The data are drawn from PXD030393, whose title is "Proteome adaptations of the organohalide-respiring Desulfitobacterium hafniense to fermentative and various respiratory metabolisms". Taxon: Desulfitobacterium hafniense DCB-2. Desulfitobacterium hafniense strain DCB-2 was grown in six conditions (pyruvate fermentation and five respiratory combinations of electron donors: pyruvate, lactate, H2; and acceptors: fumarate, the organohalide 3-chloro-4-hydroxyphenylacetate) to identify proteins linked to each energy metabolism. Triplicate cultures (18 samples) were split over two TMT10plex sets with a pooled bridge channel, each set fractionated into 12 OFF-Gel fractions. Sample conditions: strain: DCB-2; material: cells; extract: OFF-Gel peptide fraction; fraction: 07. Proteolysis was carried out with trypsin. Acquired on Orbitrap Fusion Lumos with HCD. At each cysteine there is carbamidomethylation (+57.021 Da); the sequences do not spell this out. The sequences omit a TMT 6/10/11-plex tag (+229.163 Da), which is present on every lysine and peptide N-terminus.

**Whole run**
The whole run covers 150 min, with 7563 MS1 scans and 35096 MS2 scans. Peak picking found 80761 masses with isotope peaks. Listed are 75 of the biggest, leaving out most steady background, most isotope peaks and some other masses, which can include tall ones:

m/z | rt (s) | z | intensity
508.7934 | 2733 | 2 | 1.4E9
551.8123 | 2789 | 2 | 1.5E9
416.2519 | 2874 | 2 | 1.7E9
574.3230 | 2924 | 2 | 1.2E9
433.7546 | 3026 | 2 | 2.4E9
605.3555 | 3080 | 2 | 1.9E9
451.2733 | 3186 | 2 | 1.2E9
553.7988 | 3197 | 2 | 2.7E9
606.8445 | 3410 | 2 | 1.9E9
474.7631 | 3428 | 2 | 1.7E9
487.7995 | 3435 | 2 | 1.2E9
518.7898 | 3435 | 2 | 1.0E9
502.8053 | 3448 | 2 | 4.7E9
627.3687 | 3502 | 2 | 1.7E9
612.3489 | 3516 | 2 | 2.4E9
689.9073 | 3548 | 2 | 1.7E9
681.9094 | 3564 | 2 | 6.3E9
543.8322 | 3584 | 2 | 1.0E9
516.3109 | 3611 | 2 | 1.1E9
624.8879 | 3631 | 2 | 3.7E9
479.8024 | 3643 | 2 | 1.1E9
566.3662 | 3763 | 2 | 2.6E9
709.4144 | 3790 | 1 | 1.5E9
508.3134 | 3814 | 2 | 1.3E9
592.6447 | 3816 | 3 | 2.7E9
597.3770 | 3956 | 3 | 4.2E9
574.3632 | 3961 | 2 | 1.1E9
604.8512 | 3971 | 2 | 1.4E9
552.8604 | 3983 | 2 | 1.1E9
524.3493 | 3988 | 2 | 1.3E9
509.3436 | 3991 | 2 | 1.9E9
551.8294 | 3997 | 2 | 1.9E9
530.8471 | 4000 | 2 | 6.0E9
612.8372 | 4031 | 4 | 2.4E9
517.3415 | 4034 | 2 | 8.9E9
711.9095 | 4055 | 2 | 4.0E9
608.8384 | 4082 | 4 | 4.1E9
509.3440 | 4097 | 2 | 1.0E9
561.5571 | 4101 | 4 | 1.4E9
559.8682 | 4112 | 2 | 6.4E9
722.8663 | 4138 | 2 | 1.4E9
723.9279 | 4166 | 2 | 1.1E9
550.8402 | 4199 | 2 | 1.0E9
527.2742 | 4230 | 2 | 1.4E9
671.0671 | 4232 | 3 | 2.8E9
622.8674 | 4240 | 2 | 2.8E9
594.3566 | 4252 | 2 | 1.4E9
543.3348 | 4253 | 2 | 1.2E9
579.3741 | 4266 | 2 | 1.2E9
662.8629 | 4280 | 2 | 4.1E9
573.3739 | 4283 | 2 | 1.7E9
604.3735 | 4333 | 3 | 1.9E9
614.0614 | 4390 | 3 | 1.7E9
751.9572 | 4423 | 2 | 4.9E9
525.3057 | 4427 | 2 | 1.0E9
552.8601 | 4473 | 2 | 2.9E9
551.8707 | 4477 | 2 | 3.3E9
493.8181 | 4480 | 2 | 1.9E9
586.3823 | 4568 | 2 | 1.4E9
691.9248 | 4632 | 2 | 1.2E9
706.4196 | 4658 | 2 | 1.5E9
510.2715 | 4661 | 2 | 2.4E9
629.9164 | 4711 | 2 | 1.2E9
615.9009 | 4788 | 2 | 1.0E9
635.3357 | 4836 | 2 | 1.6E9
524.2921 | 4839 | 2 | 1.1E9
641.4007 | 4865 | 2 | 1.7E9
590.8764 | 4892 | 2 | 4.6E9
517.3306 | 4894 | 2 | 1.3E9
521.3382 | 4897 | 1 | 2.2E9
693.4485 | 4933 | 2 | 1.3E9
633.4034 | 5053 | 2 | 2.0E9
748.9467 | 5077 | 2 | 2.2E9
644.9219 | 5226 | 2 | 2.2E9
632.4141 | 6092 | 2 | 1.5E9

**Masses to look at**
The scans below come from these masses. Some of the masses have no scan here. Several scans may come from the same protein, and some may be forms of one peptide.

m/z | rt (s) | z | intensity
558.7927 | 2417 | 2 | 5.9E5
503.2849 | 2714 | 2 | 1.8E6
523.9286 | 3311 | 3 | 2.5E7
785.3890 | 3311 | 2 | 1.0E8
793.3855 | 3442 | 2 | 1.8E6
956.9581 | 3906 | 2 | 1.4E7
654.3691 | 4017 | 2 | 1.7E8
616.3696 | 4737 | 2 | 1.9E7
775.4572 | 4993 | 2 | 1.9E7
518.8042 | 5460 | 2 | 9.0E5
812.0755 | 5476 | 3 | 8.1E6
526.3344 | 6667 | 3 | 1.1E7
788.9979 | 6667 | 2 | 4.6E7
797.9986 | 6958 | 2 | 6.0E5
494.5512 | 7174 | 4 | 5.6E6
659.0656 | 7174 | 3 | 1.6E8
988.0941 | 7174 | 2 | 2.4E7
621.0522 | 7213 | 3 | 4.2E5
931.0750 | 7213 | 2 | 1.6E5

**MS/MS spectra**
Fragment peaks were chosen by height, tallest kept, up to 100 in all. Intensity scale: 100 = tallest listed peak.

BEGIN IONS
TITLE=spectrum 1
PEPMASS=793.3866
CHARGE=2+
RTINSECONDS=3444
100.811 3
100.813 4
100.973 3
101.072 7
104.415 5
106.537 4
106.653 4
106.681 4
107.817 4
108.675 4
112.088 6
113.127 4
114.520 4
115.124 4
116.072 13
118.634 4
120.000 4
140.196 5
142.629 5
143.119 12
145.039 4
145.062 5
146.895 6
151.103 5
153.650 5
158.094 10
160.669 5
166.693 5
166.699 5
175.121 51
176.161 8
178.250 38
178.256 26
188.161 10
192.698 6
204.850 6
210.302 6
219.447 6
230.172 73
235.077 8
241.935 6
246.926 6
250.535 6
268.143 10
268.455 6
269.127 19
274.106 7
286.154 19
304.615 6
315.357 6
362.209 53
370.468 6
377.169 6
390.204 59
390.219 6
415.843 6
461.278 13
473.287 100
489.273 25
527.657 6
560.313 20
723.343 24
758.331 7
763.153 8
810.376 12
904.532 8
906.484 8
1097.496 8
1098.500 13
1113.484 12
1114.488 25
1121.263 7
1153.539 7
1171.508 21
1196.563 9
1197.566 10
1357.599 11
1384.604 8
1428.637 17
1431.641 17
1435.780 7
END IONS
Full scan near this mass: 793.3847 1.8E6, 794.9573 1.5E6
Fragment assignments:
175.121  y1
473.287  y4
1097.496  y10
1196.563  y11
390.204  b1
489.273  b2
560.313  b3
723.343  b4
810.376  b5
1113.484  b8
158.094  y1-NH3
286.154  y2-NH3
362.209  a1
461.278  a2
235.077  internal-AM(+31.99)
274.106  internal-TDG
101.072  imm(Q)
112.088  imm(R-NH3)
230.172  cleaved tag
1197.566  y11 iso1
Proposed sequence: CVAM(+31.99)SSTDGLQR - 90%
Protein: ATP synthase subunit beta (atpD, B8FZ34)

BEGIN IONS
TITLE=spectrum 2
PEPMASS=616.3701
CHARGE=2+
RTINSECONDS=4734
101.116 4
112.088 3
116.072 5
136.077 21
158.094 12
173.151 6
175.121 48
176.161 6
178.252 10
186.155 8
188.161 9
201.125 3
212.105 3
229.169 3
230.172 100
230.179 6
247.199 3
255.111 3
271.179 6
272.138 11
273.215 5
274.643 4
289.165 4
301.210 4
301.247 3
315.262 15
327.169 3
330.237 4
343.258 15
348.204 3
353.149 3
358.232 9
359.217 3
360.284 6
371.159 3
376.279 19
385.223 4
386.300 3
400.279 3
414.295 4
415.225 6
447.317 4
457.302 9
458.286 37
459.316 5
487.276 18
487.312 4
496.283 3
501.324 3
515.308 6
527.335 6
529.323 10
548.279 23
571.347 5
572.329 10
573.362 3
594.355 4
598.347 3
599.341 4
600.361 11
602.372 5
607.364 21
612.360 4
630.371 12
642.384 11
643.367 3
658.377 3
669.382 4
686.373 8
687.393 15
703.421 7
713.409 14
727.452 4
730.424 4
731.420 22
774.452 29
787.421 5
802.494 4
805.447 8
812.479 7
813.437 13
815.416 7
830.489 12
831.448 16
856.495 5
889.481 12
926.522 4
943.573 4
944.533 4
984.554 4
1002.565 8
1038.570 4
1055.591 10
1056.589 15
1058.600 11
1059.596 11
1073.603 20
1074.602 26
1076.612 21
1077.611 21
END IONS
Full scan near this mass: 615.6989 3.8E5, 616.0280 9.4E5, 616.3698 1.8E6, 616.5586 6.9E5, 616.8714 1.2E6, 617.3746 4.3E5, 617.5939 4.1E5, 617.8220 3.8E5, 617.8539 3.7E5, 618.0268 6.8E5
Fragment assignments:
175.121  y1
289.165  y2
501.324  y4
602.372  y5
703.421  y6
774.452  y7
889.481  y8
343.258  b1
458.286  b2
529.323  b3
630.371  b4
731.420  b5
830.489  b6
943.573  b7
158.094  y1-NH3
272.138  y2-NH3
385.223  y3-NH3
612.360  b4-H2O
713.409  b5-H2O
812.479  b6-H2O
315.262  a1
802.494  a6
607.364  precursor-H2O²⁺
112.088  imm(R-NH3)
230.172  cleaved tag
Proposed sequence: LDATTVLNR - 99%
Protein: ATP synthase subunit beta (atpD, B8FZ34)

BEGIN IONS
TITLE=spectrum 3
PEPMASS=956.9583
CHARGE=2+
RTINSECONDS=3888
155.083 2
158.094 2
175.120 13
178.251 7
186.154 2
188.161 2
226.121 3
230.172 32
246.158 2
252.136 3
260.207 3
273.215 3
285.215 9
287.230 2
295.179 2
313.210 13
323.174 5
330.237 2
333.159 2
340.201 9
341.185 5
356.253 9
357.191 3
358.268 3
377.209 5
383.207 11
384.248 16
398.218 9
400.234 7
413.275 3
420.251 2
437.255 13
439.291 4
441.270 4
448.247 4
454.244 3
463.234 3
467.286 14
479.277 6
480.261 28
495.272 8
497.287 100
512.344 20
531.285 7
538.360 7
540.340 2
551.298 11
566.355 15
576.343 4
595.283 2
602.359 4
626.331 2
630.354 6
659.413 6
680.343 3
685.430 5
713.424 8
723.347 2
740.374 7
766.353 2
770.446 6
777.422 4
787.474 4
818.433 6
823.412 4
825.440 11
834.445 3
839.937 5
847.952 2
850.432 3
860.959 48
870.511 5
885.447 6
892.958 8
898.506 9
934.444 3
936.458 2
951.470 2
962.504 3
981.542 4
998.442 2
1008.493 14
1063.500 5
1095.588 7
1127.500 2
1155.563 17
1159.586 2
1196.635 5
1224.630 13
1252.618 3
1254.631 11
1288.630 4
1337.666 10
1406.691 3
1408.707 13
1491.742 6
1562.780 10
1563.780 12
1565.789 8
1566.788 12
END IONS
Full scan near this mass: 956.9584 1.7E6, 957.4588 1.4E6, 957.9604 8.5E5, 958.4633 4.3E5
Fragment assignments:
175.120  y1
246.158  y2
400.234  y4
497.287  y5
626.331  y6
740.374  y7
595.283  b3
158.094  y1-NH3
383.207  y4-NH3
480.261  y5-NH3
723.347  y7-NH3
951.470  y9-CH4SO
998.442  y9-NH3
1155.563  y11-CH4SO
1254.631  y12-CH4SO
823.412  b5-H2O
1008.493  b7-H2O
226.121  internal-PGA
252.136  internal-PPG
323.174  internal-PPGA
333.159  internal-FGQ
230.172  cleaved tag
Proposed sequence: M(+31.99)AMVFGQM(+15.99)NEPPGAR - 60% or MAM(+31.99)VFGQM(+15.99)NEPPGAR - 30%
Localization is not certain.
Protein: ATP synthase subunit beta (atpD, B8FZ34)

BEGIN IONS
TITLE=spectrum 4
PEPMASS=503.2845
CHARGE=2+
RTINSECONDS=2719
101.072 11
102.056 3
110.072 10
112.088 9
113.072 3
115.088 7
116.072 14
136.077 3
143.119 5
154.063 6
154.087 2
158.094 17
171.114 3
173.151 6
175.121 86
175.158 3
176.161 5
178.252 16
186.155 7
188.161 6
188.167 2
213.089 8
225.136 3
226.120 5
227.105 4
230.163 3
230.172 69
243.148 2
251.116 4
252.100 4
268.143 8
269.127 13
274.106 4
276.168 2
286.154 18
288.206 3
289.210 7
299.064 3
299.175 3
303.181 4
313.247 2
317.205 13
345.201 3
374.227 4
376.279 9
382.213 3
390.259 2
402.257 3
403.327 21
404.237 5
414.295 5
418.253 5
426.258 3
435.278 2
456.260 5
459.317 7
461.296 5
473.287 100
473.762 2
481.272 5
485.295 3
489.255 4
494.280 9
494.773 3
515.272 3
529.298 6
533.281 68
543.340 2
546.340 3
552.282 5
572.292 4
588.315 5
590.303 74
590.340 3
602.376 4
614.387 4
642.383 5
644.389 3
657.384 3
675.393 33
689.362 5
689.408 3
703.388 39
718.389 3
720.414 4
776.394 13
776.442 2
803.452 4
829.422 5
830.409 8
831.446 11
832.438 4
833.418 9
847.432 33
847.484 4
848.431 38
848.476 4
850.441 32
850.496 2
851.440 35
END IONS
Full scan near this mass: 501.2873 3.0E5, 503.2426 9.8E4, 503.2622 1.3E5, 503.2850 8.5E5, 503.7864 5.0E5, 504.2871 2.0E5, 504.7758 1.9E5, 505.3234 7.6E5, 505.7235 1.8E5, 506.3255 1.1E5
Against scan 1, the neutral mass is about 580.20 Da lighter. Recurring here: that scan's y1 and y4. Moved by the same mass: that scan's b8 to 533.281 (b3 here).
Fragment assignments:
175.121  y1
303.181  y2
473.287  y4
588.315  y5
689.362  y6
317.205  b1
418.253  b2
533.281  b3
590.303  b4
703.388  b5
831.446  b6
158.094  y1-NH3
286.154  y2-NH3
456.260  y4-NH3
515.272  b3-H2O
572.292  b4-H2O
289.210  a1
390.259  a2
675.393  a5
803.452  a6
494.280  precursor-H2O²⁺
494.773  precursor-NH3²⁺
143.119  internal-GL-CO
171.114  internal-GL
274.106  internal-TDG
299.175  internal-GLQ
101.072  imm(Q)
112.088  imm(R-NH3)
230.172  cleaved tag
Proposed sequence: STDGLQR - 98%
Protein: ATP synthase subunit beta (atpD, B8FZ34)

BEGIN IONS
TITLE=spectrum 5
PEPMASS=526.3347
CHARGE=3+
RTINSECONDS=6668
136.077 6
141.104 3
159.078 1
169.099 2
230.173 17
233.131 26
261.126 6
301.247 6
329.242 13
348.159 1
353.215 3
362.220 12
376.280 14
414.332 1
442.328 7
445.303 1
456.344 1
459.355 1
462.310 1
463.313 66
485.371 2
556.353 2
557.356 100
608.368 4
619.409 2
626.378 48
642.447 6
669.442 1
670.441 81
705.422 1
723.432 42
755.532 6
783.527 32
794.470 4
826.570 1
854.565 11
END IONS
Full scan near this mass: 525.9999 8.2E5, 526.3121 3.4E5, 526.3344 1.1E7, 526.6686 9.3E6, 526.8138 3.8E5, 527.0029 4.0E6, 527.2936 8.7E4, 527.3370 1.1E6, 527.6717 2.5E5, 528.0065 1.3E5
Fragment assignments:
376.280  y1
463.313  y2
626.378  y3
723.432  y4
362.220  y4²⁺
794.470  y5
329.242  b1
442.328  b2
557.356  b3
670.441  b4
783.527  b5
854.565  b6
445.303  y2-H2O
608.368  y3-H2O
705.422  y4-H2O
353.215  y4-H2O²⁺
301.247  a1
414.332  a2
642.447  a4
755.532  a5
826.570  a6
141.104  internal-AP-CO
169.099  internal-AP
233.131  internal-PY-CO
261.126  internal-PY
348.159  internal-PYS
136.077  imm(Y)
230.173  cleaved tag
Proposed sequence: VIDLLAPYSK - 99%
Protein: ATP synthase subunit beta (atpD, B8FZ34)

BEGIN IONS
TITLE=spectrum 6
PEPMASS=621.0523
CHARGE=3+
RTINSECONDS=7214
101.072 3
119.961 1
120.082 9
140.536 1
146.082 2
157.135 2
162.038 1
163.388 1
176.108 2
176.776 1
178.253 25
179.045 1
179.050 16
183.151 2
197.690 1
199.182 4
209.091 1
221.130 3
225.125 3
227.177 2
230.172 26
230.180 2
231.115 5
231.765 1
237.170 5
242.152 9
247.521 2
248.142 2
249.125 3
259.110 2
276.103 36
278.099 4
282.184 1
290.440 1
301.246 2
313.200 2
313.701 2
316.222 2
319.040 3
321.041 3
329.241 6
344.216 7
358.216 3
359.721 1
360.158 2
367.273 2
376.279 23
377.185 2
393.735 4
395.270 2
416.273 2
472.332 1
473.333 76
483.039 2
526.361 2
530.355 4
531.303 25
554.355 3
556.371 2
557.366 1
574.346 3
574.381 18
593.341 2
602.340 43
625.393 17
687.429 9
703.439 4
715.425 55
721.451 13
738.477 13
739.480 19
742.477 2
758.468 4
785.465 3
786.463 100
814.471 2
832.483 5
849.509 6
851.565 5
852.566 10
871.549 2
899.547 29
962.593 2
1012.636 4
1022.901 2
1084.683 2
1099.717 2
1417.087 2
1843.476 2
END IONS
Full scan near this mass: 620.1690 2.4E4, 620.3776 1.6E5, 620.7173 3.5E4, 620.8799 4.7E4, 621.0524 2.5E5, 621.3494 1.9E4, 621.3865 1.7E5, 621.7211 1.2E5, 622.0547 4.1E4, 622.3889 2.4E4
Fragment assignments:
376.279  y1
473.333  y2
237.170  y2²⁺
574.381  y3
721.451  y4
849.509  y5
962.593  y6
329.241  b1
416.273  b2
531.303  b3
602.340  b4
715.425  b5
786.463  b6
899.547  b7
1012.636  b8
556.371  y3-H2O
703.439  y4-H2O
832.483  y5-NH3
301.246  a1
574.346  a4
687.429  a5
758.468  a6
871.549  a7
199.182  internal-IL-CO
221.130  internal-FT-CO
227.177  internal-IL
231.115  internal-FT-H2O
242.152  internal-LQ
249.125  internal-FT
377.185  internal-QFT
101.072  imm(Q)
120.082  imm(F)
230.172  cleaved tag
Proposed sequence: VSDALAILQFTPK - 99%
Protein: Large ribosomal subunit protein uL22 (rplV, B8G1X1)

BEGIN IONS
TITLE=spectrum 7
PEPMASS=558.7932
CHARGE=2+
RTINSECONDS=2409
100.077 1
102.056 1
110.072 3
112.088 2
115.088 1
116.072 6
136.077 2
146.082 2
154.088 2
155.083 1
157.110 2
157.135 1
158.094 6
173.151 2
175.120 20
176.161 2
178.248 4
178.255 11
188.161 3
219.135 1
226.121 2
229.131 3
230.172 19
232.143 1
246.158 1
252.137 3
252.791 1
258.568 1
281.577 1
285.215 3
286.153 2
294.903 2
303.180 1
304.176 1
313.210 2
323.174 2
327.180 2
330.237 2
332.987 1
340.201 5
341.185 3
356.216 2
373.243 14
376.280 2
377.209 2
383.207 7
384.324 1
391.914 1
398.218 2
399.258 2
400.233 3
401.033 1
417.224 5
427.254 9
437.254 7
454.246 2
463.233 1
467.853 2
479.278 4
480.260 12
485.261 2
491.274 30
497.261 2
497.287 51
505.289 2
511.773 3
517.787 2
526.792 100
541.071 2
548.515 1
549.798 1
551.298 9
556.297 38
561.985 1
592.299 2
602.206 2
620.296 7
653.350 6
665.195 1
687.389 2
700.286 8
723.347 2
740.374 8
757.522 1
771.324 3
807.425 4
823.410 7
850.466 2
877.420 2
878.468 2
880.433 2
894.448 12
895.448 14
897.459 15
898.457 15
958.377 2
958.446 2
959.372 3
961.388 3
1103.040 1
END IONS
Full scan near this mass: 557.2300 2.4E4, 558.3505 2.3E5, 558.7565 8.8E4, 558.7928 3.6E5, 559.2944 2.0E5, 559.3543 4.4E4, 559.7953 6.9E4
Fragment assignments:
175.120  y1
246.158  y2
303.180  y3
400.233  y4
497.287  y5
740.374  y7
377.209  b1
620.296  b3
157.110  y1-H2O
158.094  y1-NH3
229.131  y2-NH3
286.153  y3-NH3
383.207  y4-NH3
480.260  y5-NH3
723.347  y7-NH3
427.254  b2-CH4SO
556.297  b3-CH4SO
653.350  b4-CH4SO
807.425  b6-CH4SO
878.468  b7-CH4SO
592.299  a3
526.792  precursor-CH4SO²⁺
226.121  internal-PGA
252.137  internal-PPG
323.174  internal-PPGA
102.056  imm(E)
112.088  imm(R-NH3)
230.172  cleaved tag
Proposed sequence: M(+15.99)NEPPGAR - 99%
Protein: ATP synthase subunit beta (atpD, B8FZ34)

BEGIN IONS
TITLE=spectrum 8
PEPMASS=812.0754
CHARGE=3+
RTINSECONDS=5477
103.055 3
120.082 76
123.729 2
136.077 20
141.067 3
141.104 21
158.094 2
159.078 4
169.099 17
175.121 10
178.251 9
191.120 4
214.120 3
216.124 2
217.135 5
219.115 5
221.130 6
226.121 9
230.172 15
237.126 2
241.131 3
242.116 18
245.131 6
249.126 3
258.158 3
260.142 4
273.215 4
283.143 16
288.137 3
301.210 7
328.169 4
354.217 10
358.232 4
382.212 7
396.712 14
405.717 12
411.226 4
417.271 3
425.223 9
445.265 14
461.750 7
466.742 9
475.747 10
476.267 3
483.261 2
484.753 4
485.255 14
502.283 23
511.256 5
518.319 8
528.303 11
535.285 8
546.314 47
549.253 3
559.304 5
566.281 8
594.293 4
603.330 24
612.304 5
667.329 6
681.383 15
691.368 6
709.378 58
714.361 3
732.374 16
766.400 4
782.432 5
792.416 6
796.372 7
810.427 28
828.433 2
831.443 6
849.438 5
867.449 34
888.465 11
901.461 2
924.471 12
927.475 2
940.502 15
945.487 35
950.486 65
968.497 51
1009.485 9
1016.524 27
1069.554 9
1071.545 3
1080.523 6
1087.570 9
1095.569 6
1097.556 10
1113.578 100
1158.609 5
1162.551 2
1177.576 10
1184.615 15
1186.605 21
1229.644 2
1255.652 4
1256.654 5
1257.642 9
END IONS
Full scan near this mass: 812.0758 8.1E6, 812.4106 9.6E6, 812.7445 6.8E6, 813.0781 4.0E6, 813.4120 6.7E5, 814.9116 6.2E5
Fragment assignments:
175.121  y1
566.281  y4
667.329  y5
796.372  y6
1009.485  y9
1080.523  y10
1177.576  y11
301.210  b1
358.232  b2
445.265  b3
546.314  b4
709.378  b5
810.427  b6
867.449  b7
968.497  b8
1186.605  b10
1257.642  b11
158.094  y1-NH3
258.158  y2-CH4SO
502.283  y4-CH4SO
549.253  y4-NH3
603.330  y5-CH4SO
732.374  y6-CH4SO
831.443  y7-CH4SO
888.465  y8-CH4SO
945.487  y9-CH4SO
1016.524  y10-CH4SO
1113.578  y11-CH4SO
1184.615  y12-CH4SO
1255.652  y13-CH4SO
528.303  b4-H2O
691.368  b5-H2O
792.416  b6-H2O
849.438  b7-H2O
950.486  b8-H2O
1097.556  b9-H2O
273.215  a1
417.271  a3
518.319  a4
681.383  a5
782.432  a6
940.502  a8
1158.609  a10
1229.644  a11
141.067  internal-TG-H2O
141.104  internal-AP-CO
159.078  internal-TG
169.099  internal-AP
191.120  internal-FA-CO
214.120  internal-GGV
217.135  internal-PF-CO
219.115  internal-FA
221.130  internal-TF-CO
226.121  internal-PAG
245.131  internal-PF
249.126  internal-TF
283.143  internal-PAGG
382.212  internal-PAGGV
511.256  internal-PAGGVE
120.082  imm(F)
136.077  imm(Y)
230.172  cleaved tag
1256.654  y13-CH4SO iso1
Proposed sequence: AGSTYTGTFAAPAGGVETPFM(+15.99)R - 99%
Protein: Proteinase inhibitor I4 serpin (Dhaf_0296, B8G0U4)

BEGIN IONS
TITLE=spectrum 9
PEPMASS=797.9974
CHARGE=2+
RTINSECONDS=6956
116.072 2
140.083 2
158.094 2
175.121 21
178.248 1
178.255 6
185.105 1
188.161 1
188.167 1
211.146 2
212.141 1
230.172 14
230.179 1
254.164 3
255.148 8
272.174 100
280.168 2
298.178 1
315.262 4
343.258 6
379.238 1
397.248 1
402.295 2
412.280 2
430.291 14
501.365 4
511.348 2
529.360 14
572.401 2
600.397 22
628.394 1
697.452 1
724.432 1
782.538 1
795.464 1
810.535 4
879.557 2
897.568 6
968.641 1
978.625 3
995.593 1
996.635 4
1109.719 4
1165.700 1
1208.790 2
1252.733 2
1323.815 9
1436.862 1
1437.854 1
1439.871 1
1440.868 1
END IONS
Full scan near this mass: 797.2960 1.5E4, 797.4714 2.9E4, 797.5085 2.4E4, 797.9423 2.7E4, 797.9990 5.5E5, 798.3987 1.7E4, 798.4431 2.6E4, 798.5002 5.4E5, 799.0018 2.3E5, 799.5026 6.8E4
Fragment assignments:
175.121  y1
272.174  y2
995.593  y9
1165.700  y11
1252.733  y12
343.258  b1
430.291  b2
529.360  b3
600.397  b4
697.452  b5
810.535  b6
897.568  b7
996.635  b8
1109.719  b9
1208.790  b10
1323.815  b11
158.094  y1-NH3
254.164  y2-H2O
255.148  y2-NH3
412.280  b2-H2O
511.348  b3-H2O
879.557  b7-H2O
978.625  b8-H2O
315.262  a1
402.295  a2
501.365  a3
572.401  a4
782.538  a6
968.641  a8
211.146  internal-PL
280.168  internal-PLS-H2O
298.178  internal-PLS
397.248  internal-PLSV
230.172  cleaved tag
Proposed sequence: LSVAPLSVLVDPR - 99%
Protein: Cobalamin synthesis protein P47K (Dhaf_1916, B8FR41)

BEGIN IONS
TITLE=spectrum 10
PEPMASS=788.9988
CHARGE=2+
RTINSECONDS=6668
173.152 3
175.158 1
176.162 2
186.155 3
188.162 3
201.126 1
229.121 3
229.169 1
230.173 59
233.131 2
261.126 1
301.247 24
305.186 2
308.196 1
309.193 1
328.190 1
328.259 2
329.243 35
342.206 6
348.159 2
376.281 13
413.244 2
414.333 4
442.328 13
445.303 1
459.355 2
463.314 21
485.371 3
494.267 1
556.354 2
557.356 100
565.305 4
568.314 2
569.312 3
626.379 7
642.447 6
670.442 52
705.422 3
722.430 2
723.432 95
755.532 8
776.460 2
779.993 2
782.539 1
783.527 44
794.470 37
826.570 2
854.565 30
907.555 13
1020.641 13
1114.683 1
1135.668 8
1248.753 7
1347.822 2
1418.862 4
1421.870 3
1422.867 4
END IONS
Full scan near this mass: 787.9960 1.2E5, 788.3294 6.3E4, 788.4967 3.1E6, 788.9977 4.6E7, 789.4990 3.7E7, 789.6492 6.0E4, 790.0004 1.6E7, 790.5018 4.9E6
The same neutral mass as scan 5, at another charge and at about the same time. Recurring here: scan 5's b4, b5, b6, y1, y2, y3, y4 and y5.
Fragment assignments:
376.281  y1
463.314  y2
626.379  y3
723.432  y4
794.470  y5
907.555  y6
1020.641  y7
1135.668  y8
1248.753  y9
329.243  b1
442.328  b2
557.356  b3
670.442  b4
783.527  b5
854.565  b6
1114.683  b8
445.303  y2-H2O
705.422  y4-H2O
776.460  y5-H2O
301.247  a1
414.333  a2
642.447  a4
755.532  a5
826.570  a6
779.993  precursor-H2O²⁺
201.126  internal-ID-CO
229.121  internal-ID
233.131  internal-PY-CO
261.126  internal-PY
342.206  internal-IDL
348.159  internal-PYS
413.244  internal-DLLA
230.173  cleaved tag
Proposed sequence: VIDLLAPYSK - 99%
Protein: ATP synthase subunit beta (atpD, B8FZ34)

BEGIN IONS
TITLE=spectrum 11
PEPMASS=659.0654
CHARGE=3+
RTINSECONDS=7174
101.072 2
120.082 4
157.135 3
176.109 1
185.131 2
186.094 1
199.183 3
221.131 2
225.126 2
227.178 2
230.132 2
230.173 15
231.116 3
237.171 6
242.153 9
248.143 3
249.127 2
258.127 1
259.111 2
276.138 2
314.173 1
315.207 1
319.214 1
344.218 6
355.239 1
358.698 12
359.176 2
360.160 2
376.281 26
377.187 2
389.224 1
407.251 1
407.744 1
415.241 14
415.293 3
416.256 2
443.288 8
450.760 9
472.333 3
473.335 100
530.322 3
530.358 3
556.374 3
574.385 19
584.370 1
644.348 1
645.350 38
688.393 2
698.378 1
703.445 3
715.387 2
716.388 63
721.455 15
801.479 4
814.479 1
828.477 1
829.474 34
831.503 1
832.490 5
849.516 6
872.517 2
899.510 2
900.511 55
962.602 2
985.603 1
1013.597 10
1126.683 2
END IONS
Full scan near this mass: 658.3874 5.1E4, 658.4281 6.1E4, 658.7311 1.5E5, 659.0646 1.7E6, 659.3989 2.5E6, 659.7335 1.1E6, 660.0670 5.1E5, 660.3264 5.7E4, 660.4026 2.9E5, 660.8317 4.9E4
Compared with scan 6, this peptide measures about 114.04 Da heavier. Shared peaks include that scan's y1, y2, y2²⁺, y3, y4, y5 and y6. Moved by the same mass: scan 6's b1 to 443.288 (b2 here), b2 to 530.322 (b3 here), b3 to 645.350 (b4 here), b4 to 716.388 (b5 here), b5 to 829.474 (b6 here).
Fragment assignments:
376.281  y1
473.335  y2
237.171  y2²⁺
574.385  y3
721.455  y4
849.516  y5
962.602  y6
344.218  b1
443.288  b2
530.322  b3
645.350  b4
716.388  b5
829.474  b6
900.511  b7
1013.597  b8
1126.683  b9
556.374  y3-H2O
703.445  y4-H2O
831.503  y5-H2O
832.490  y5-NH3
416.256  y5-H2O²⁺
698.378  b5-H2O
415.293  a2
688.393  a5
801.479  a6
872.517  a7
985.603  a8
157.135  internal-AL-CO
185.131  internal-AL
199.183  internal-IL-CO
221.131  internal-FT-CO
227.178  internal-IL
231.116  internal-FT-H2O
242.153  internal-LQ
248.143  internal-QF-CO
249.127  internal-FT
276.138  internal-QF
355.239  internal-ILQ
359.176  internal-QFT-H2O
377.187  internal-QFT
389.224  internal-LQF
101.072  imm(Q)
120.082  imm(F)
230.173  cleaved tag
Proposed sequence: NVSDALAILQFTPK - 99%
Protein: Large ribosomal subunit protein uL22 (rplV, B8G1X1)

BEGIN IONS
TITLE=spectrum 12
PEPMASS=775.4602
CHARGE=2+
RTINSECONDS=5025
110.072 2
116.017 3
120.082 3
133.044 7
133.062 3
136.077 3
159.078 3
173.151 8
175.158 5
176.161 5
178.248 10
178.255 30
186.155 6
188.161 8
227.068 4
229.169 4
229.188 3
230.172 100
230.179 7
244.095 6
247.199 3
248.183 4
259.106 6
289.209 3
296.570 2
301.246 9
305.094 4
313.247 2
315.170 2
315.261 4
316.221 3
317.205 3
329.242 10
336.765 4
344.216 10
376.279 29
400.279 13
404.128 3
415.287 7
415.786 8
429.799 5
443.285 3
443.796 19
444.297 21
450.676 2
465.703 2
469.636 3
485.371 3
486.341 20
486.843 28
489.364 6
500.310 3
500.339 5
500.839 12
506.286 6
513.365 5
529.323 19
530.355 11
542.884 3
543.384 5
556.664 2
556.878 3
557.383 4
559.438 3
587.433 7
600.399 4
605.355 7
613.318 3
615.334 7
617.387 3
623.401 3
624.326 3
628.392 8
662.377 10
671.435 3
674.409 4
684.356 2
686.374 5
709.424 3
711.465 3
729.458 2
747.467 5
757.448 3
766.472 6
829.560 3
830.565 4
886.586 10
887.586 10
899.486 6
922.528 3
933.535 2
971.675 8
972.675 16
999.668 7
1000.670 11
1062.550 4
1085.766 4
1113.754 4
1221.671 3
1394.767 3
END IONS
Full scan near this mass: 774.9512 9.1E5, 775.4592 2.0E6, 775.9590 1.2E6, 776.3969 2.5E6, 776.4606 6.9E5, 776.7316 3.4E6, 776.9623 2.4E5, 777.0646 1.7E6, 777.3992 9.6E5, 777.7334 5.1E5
Fragment assignments:
376.279  y1
530.355  y3
617.387  y4
674.409  y5
922.528  y7
1221.671  y10
329.242  b1
400.279  b2
529.323  b3
628.392  b4
933.535  b7
757.448  b5-H2O
301.246  a1
600.399  a4
120.082  imm(F)
230.172  cleaved tag
Proposed sequence: VAEVFTGSPGK - 99%
Protein: ATP synthase subunit beta (atpD, B8FZ34)

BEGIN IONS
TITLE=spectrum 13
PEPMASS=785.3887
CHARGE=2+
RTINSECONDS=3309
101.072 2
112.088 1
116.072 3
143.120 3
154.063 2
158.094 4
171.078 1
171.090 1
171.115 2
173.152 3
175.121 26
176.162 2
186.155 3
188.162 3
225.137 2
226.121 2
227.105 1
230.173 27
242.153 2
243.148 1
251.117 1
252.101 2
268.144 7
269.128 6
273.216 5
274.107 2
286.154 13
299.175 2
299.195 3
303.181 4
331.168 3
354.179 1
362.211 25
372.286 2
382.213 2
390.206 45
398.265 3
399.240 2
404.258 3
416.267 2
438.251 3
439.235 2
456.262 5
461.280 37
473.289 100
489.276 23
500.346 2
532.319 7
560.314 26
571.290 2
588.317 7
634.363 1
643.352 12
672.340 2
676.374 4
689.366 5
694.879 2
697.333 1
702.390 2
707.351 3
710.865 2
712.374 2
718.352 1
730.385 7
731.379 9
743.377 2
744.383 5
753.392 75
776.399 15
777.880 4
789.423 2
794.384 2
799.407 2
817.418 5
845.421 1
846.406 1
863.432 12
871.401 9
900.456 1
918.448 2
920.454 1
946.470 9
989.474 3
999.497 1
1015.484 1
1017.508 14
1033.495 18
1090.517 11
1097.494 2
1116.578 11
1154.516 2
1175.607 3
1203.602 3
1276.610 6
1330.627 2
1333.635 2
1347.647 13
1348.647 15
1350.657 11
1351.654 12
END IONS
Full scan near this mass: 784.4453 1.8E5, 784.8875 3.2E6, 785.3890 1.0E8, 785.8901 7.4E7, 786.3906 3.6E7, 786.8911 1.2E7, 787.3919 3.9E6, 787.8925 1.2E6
Relative to scan 1, the neutral mass is about 16.00 Da lighter. Recurring here: that scan's b1, b2, b3, y1 and y4. Shifted by that mass: that scan's b4 to 707.351, b5 to 794.384, b8 to 1097.494.
Fragment assignments:
175.121  y1
303.181  y2
416.267  y3
473.289  y4
588.317  y5
689.366  y6
776.399  y7
863.432  y8
390.206  b1
489.276  b2
560.314  b3
707.351  b4
794.384  b5
1097.494  b8
1154.516  b9
158.094  y1-NH3
286.154  y2-NH3
399.240  y3-NH3
456.262  y4-NH3
571.290  y5-NH3
672.340  y6-NH3
845.421  y8-H2O
846.406  y8-NH3
946.470  y9-CH4SO
1017.508  y10-CH4SO
1116.578  y11-CH4SO
643.352  b4-CH4SO
730.385  b5-CH4SO
817.418  b6-CH4SO
1033.495  b8-CH4SO
1090.517  b9-CH4SO
1203.602  b10-CH4SO
362.211  a1
461.280  a2
532.319  a3
753.392  precursor-CH4SO²⁺
143.120  internal-VA-CO
171.115  internal-VA
242.153  internal-LQ
274.107  internal-TDG
299.175  internal-GLQ
101.072  imm(Q)
112.088  imm(R-NH3)
230.173  cleaved tag
Proposed sequence: CVAM(+15.99)SSTDGLQR - 99%
Protein: ATP synthase subunit beta (atpD, B8FZ34)

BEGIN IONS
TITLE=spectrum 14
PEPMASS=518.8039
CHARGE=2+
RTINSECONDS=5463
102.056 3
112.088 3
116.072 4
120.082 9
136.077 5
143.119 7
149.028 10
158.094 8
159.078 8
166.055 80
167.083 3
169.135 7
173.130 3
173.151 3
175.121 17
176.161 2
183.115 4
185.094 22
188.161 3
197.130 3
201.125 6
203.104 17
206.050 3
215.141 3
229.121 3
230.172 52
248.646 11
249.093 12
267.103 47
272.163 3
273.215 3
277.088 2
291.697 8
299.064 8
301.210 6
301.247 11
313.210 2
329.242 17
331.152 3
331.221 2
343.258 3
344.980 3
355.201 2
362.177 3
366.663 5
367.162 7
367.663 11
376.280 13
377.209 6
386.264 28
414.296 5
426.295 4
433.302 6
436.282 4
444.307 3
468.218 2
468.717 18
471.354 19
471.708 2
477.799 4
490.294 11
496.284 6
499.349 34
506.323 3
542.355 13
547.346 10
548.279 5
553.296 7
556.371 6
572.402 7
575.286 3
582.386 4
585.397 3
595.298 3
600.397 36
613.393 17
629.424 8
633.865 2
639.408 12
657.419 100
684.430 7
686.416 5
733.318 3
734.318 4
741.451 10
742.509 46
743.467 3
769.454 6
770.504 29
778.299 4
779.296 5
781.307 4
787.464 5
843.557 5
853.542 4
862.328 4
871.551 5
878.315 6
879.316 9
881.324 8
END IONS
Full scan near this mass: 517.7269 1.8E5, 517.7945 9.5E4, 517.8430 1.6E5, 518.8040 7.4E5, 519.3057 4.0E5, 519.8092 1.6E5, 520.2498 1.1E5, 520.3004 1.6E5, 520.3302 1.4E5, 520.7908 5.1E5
Fragment assignments:
166.055  y1
267.103  y2
329.242  b1
386.264  b2
499.349  b3
600.397  b4
657.419  b5
770.504  b6
871.551  b7
102.056  y1-CH4SO
203.104  y2-CH4SO
249.093  y2-H2O
362.177  y3-H2O
582.386  b4-H2O
639.408  b5-H2O
853.542  b7-H2O
301.247  a1
471.354  a3
572.402  a4
629.424  a5
742.509  a6
843.557  a7
159.078  internal-TG
197.130  internal-LT-H2O
215.141  internal-LT
272.163  internal-GLT
230.172  cleaved tag
Proposed sequence: VGLTGLTM(+15.99) - 99%
Protein: ATP synthase subunit beta (atpD, B8FZ34)

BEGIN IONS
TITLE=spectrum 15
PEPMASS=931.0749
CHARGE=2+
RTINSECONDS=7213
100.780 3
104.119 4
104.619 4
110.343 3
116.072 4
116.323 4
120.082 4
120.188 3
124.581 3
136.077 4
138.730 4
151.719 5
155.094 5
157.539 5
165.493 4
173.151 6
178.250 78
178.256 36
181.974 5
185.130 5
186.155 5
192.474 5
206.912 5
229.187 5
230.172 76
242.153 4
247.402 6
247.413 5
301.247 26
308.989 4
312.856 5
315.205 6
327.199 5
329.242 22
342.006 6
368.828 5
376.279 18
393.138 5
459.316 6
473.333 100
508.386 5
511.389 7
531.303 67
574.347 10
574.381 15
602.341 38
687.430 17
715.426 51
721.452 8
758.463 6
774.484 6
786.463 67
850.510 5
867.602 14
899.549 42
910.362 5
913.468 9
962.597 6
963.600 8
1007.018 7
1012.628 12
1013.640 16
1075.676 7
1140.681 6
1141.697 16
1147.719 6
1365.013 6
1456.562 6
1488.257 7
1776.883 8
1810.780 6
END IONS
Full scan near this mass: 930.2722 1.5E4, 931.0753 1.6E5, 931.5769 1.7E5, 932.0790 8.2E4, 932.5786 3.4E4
The same neutral mass as scan 6, in a different charge state and at about the same time. Shared peaks include that scan's b6, b7, b8, y1, y2, y3, y4 and y6.
Fragment assignments:
376.279  y1
473.333  y2
574.381  y3
721.452  y4
962.597  y6
1075.676  y7
329.242  b1
531.303  b3
602.341  b4
715.426  b5
786.463  b6
899.549  b7
1012.628  b8
301.247  a1
574.347  a4
687.430  a5
758.463  a6
185.130  internal-AL
242.153  internal-LQ
120.082  imm(F)
230.172  cleaved tag
1013.640  b8 iso1
Proposed sequence: VSDALAILQFTPK - 99%
Protein: Large ribosomal subunit protein uL22 (rplV, B8G1X1)

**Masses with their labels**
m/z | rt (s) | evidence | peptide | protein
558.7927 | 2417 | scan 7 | M(+15.99)NEPPGAR | atpD
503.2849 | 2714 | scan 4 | STDGLQR | atpD
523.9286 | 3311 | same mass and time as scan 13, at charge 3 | CVAM(+15.99)SSTDGLQR | atpD
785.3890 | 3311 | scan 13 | CVAM(+15.99)SSTDGLQR | atpD
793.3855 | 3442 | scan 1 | CVAM(+31.99)SSTDGLQR | atpD
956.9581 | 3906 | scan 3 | M(+31.99)AMVFGQM(+15.99)NEPPGAR (site uncertain) | atpD
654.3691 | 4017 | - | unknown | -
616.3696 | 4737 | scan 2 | LDATTVLNR | atpD
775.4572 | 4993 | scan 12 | VAEVFTGSPGK | atpD
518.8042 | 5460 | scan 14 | VGLTGLTM(+15.99) | atpD
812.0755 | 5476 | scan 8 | AGSTYTGTFAAPAGGVETPFM(+15.99)R | Proteinase inhibitor I4 serpin (B8G0U4)
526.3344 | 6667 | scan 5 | VIDLLAPYSK | atpD
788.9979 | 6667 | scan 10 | VIDLLAPYSK | atpD
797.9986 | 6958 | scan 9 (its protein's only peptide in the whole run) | LSVAPLSVLVDPR | Cobalamin synthesis protein P47K (B8FR41) (rests on one peptide)
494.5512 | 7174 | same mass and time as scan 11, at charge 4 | NVSDALAILQFTPK | rplV
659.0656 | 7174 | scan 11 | NVSDALAILQFTPK | rplV
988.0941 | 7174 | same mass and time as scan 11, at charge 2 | NVSDALAILQFTPK | rplV
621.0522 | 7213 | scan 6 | VSDALAILQFTPK | rplV
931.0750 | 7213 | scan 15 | VSDALAILQFTPK | rplV

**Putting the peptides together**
- Scans 1, 2, 3, 4, 5, 7, 10, 12, 13 and 14: 8 peptides of ATP synthase subunit beta (atpD, B8FZ34). These scans cover residues 56-67, 135-144, 205-219, 222-229, 319-327 and 410-420 of its 465 residues.
- Scans 6, 11 and 15: 2 peptides of Large ribosomal subunit protein uL22 (rplV, B8G1X1). These scans cover residues 29-42 of its 114 residues.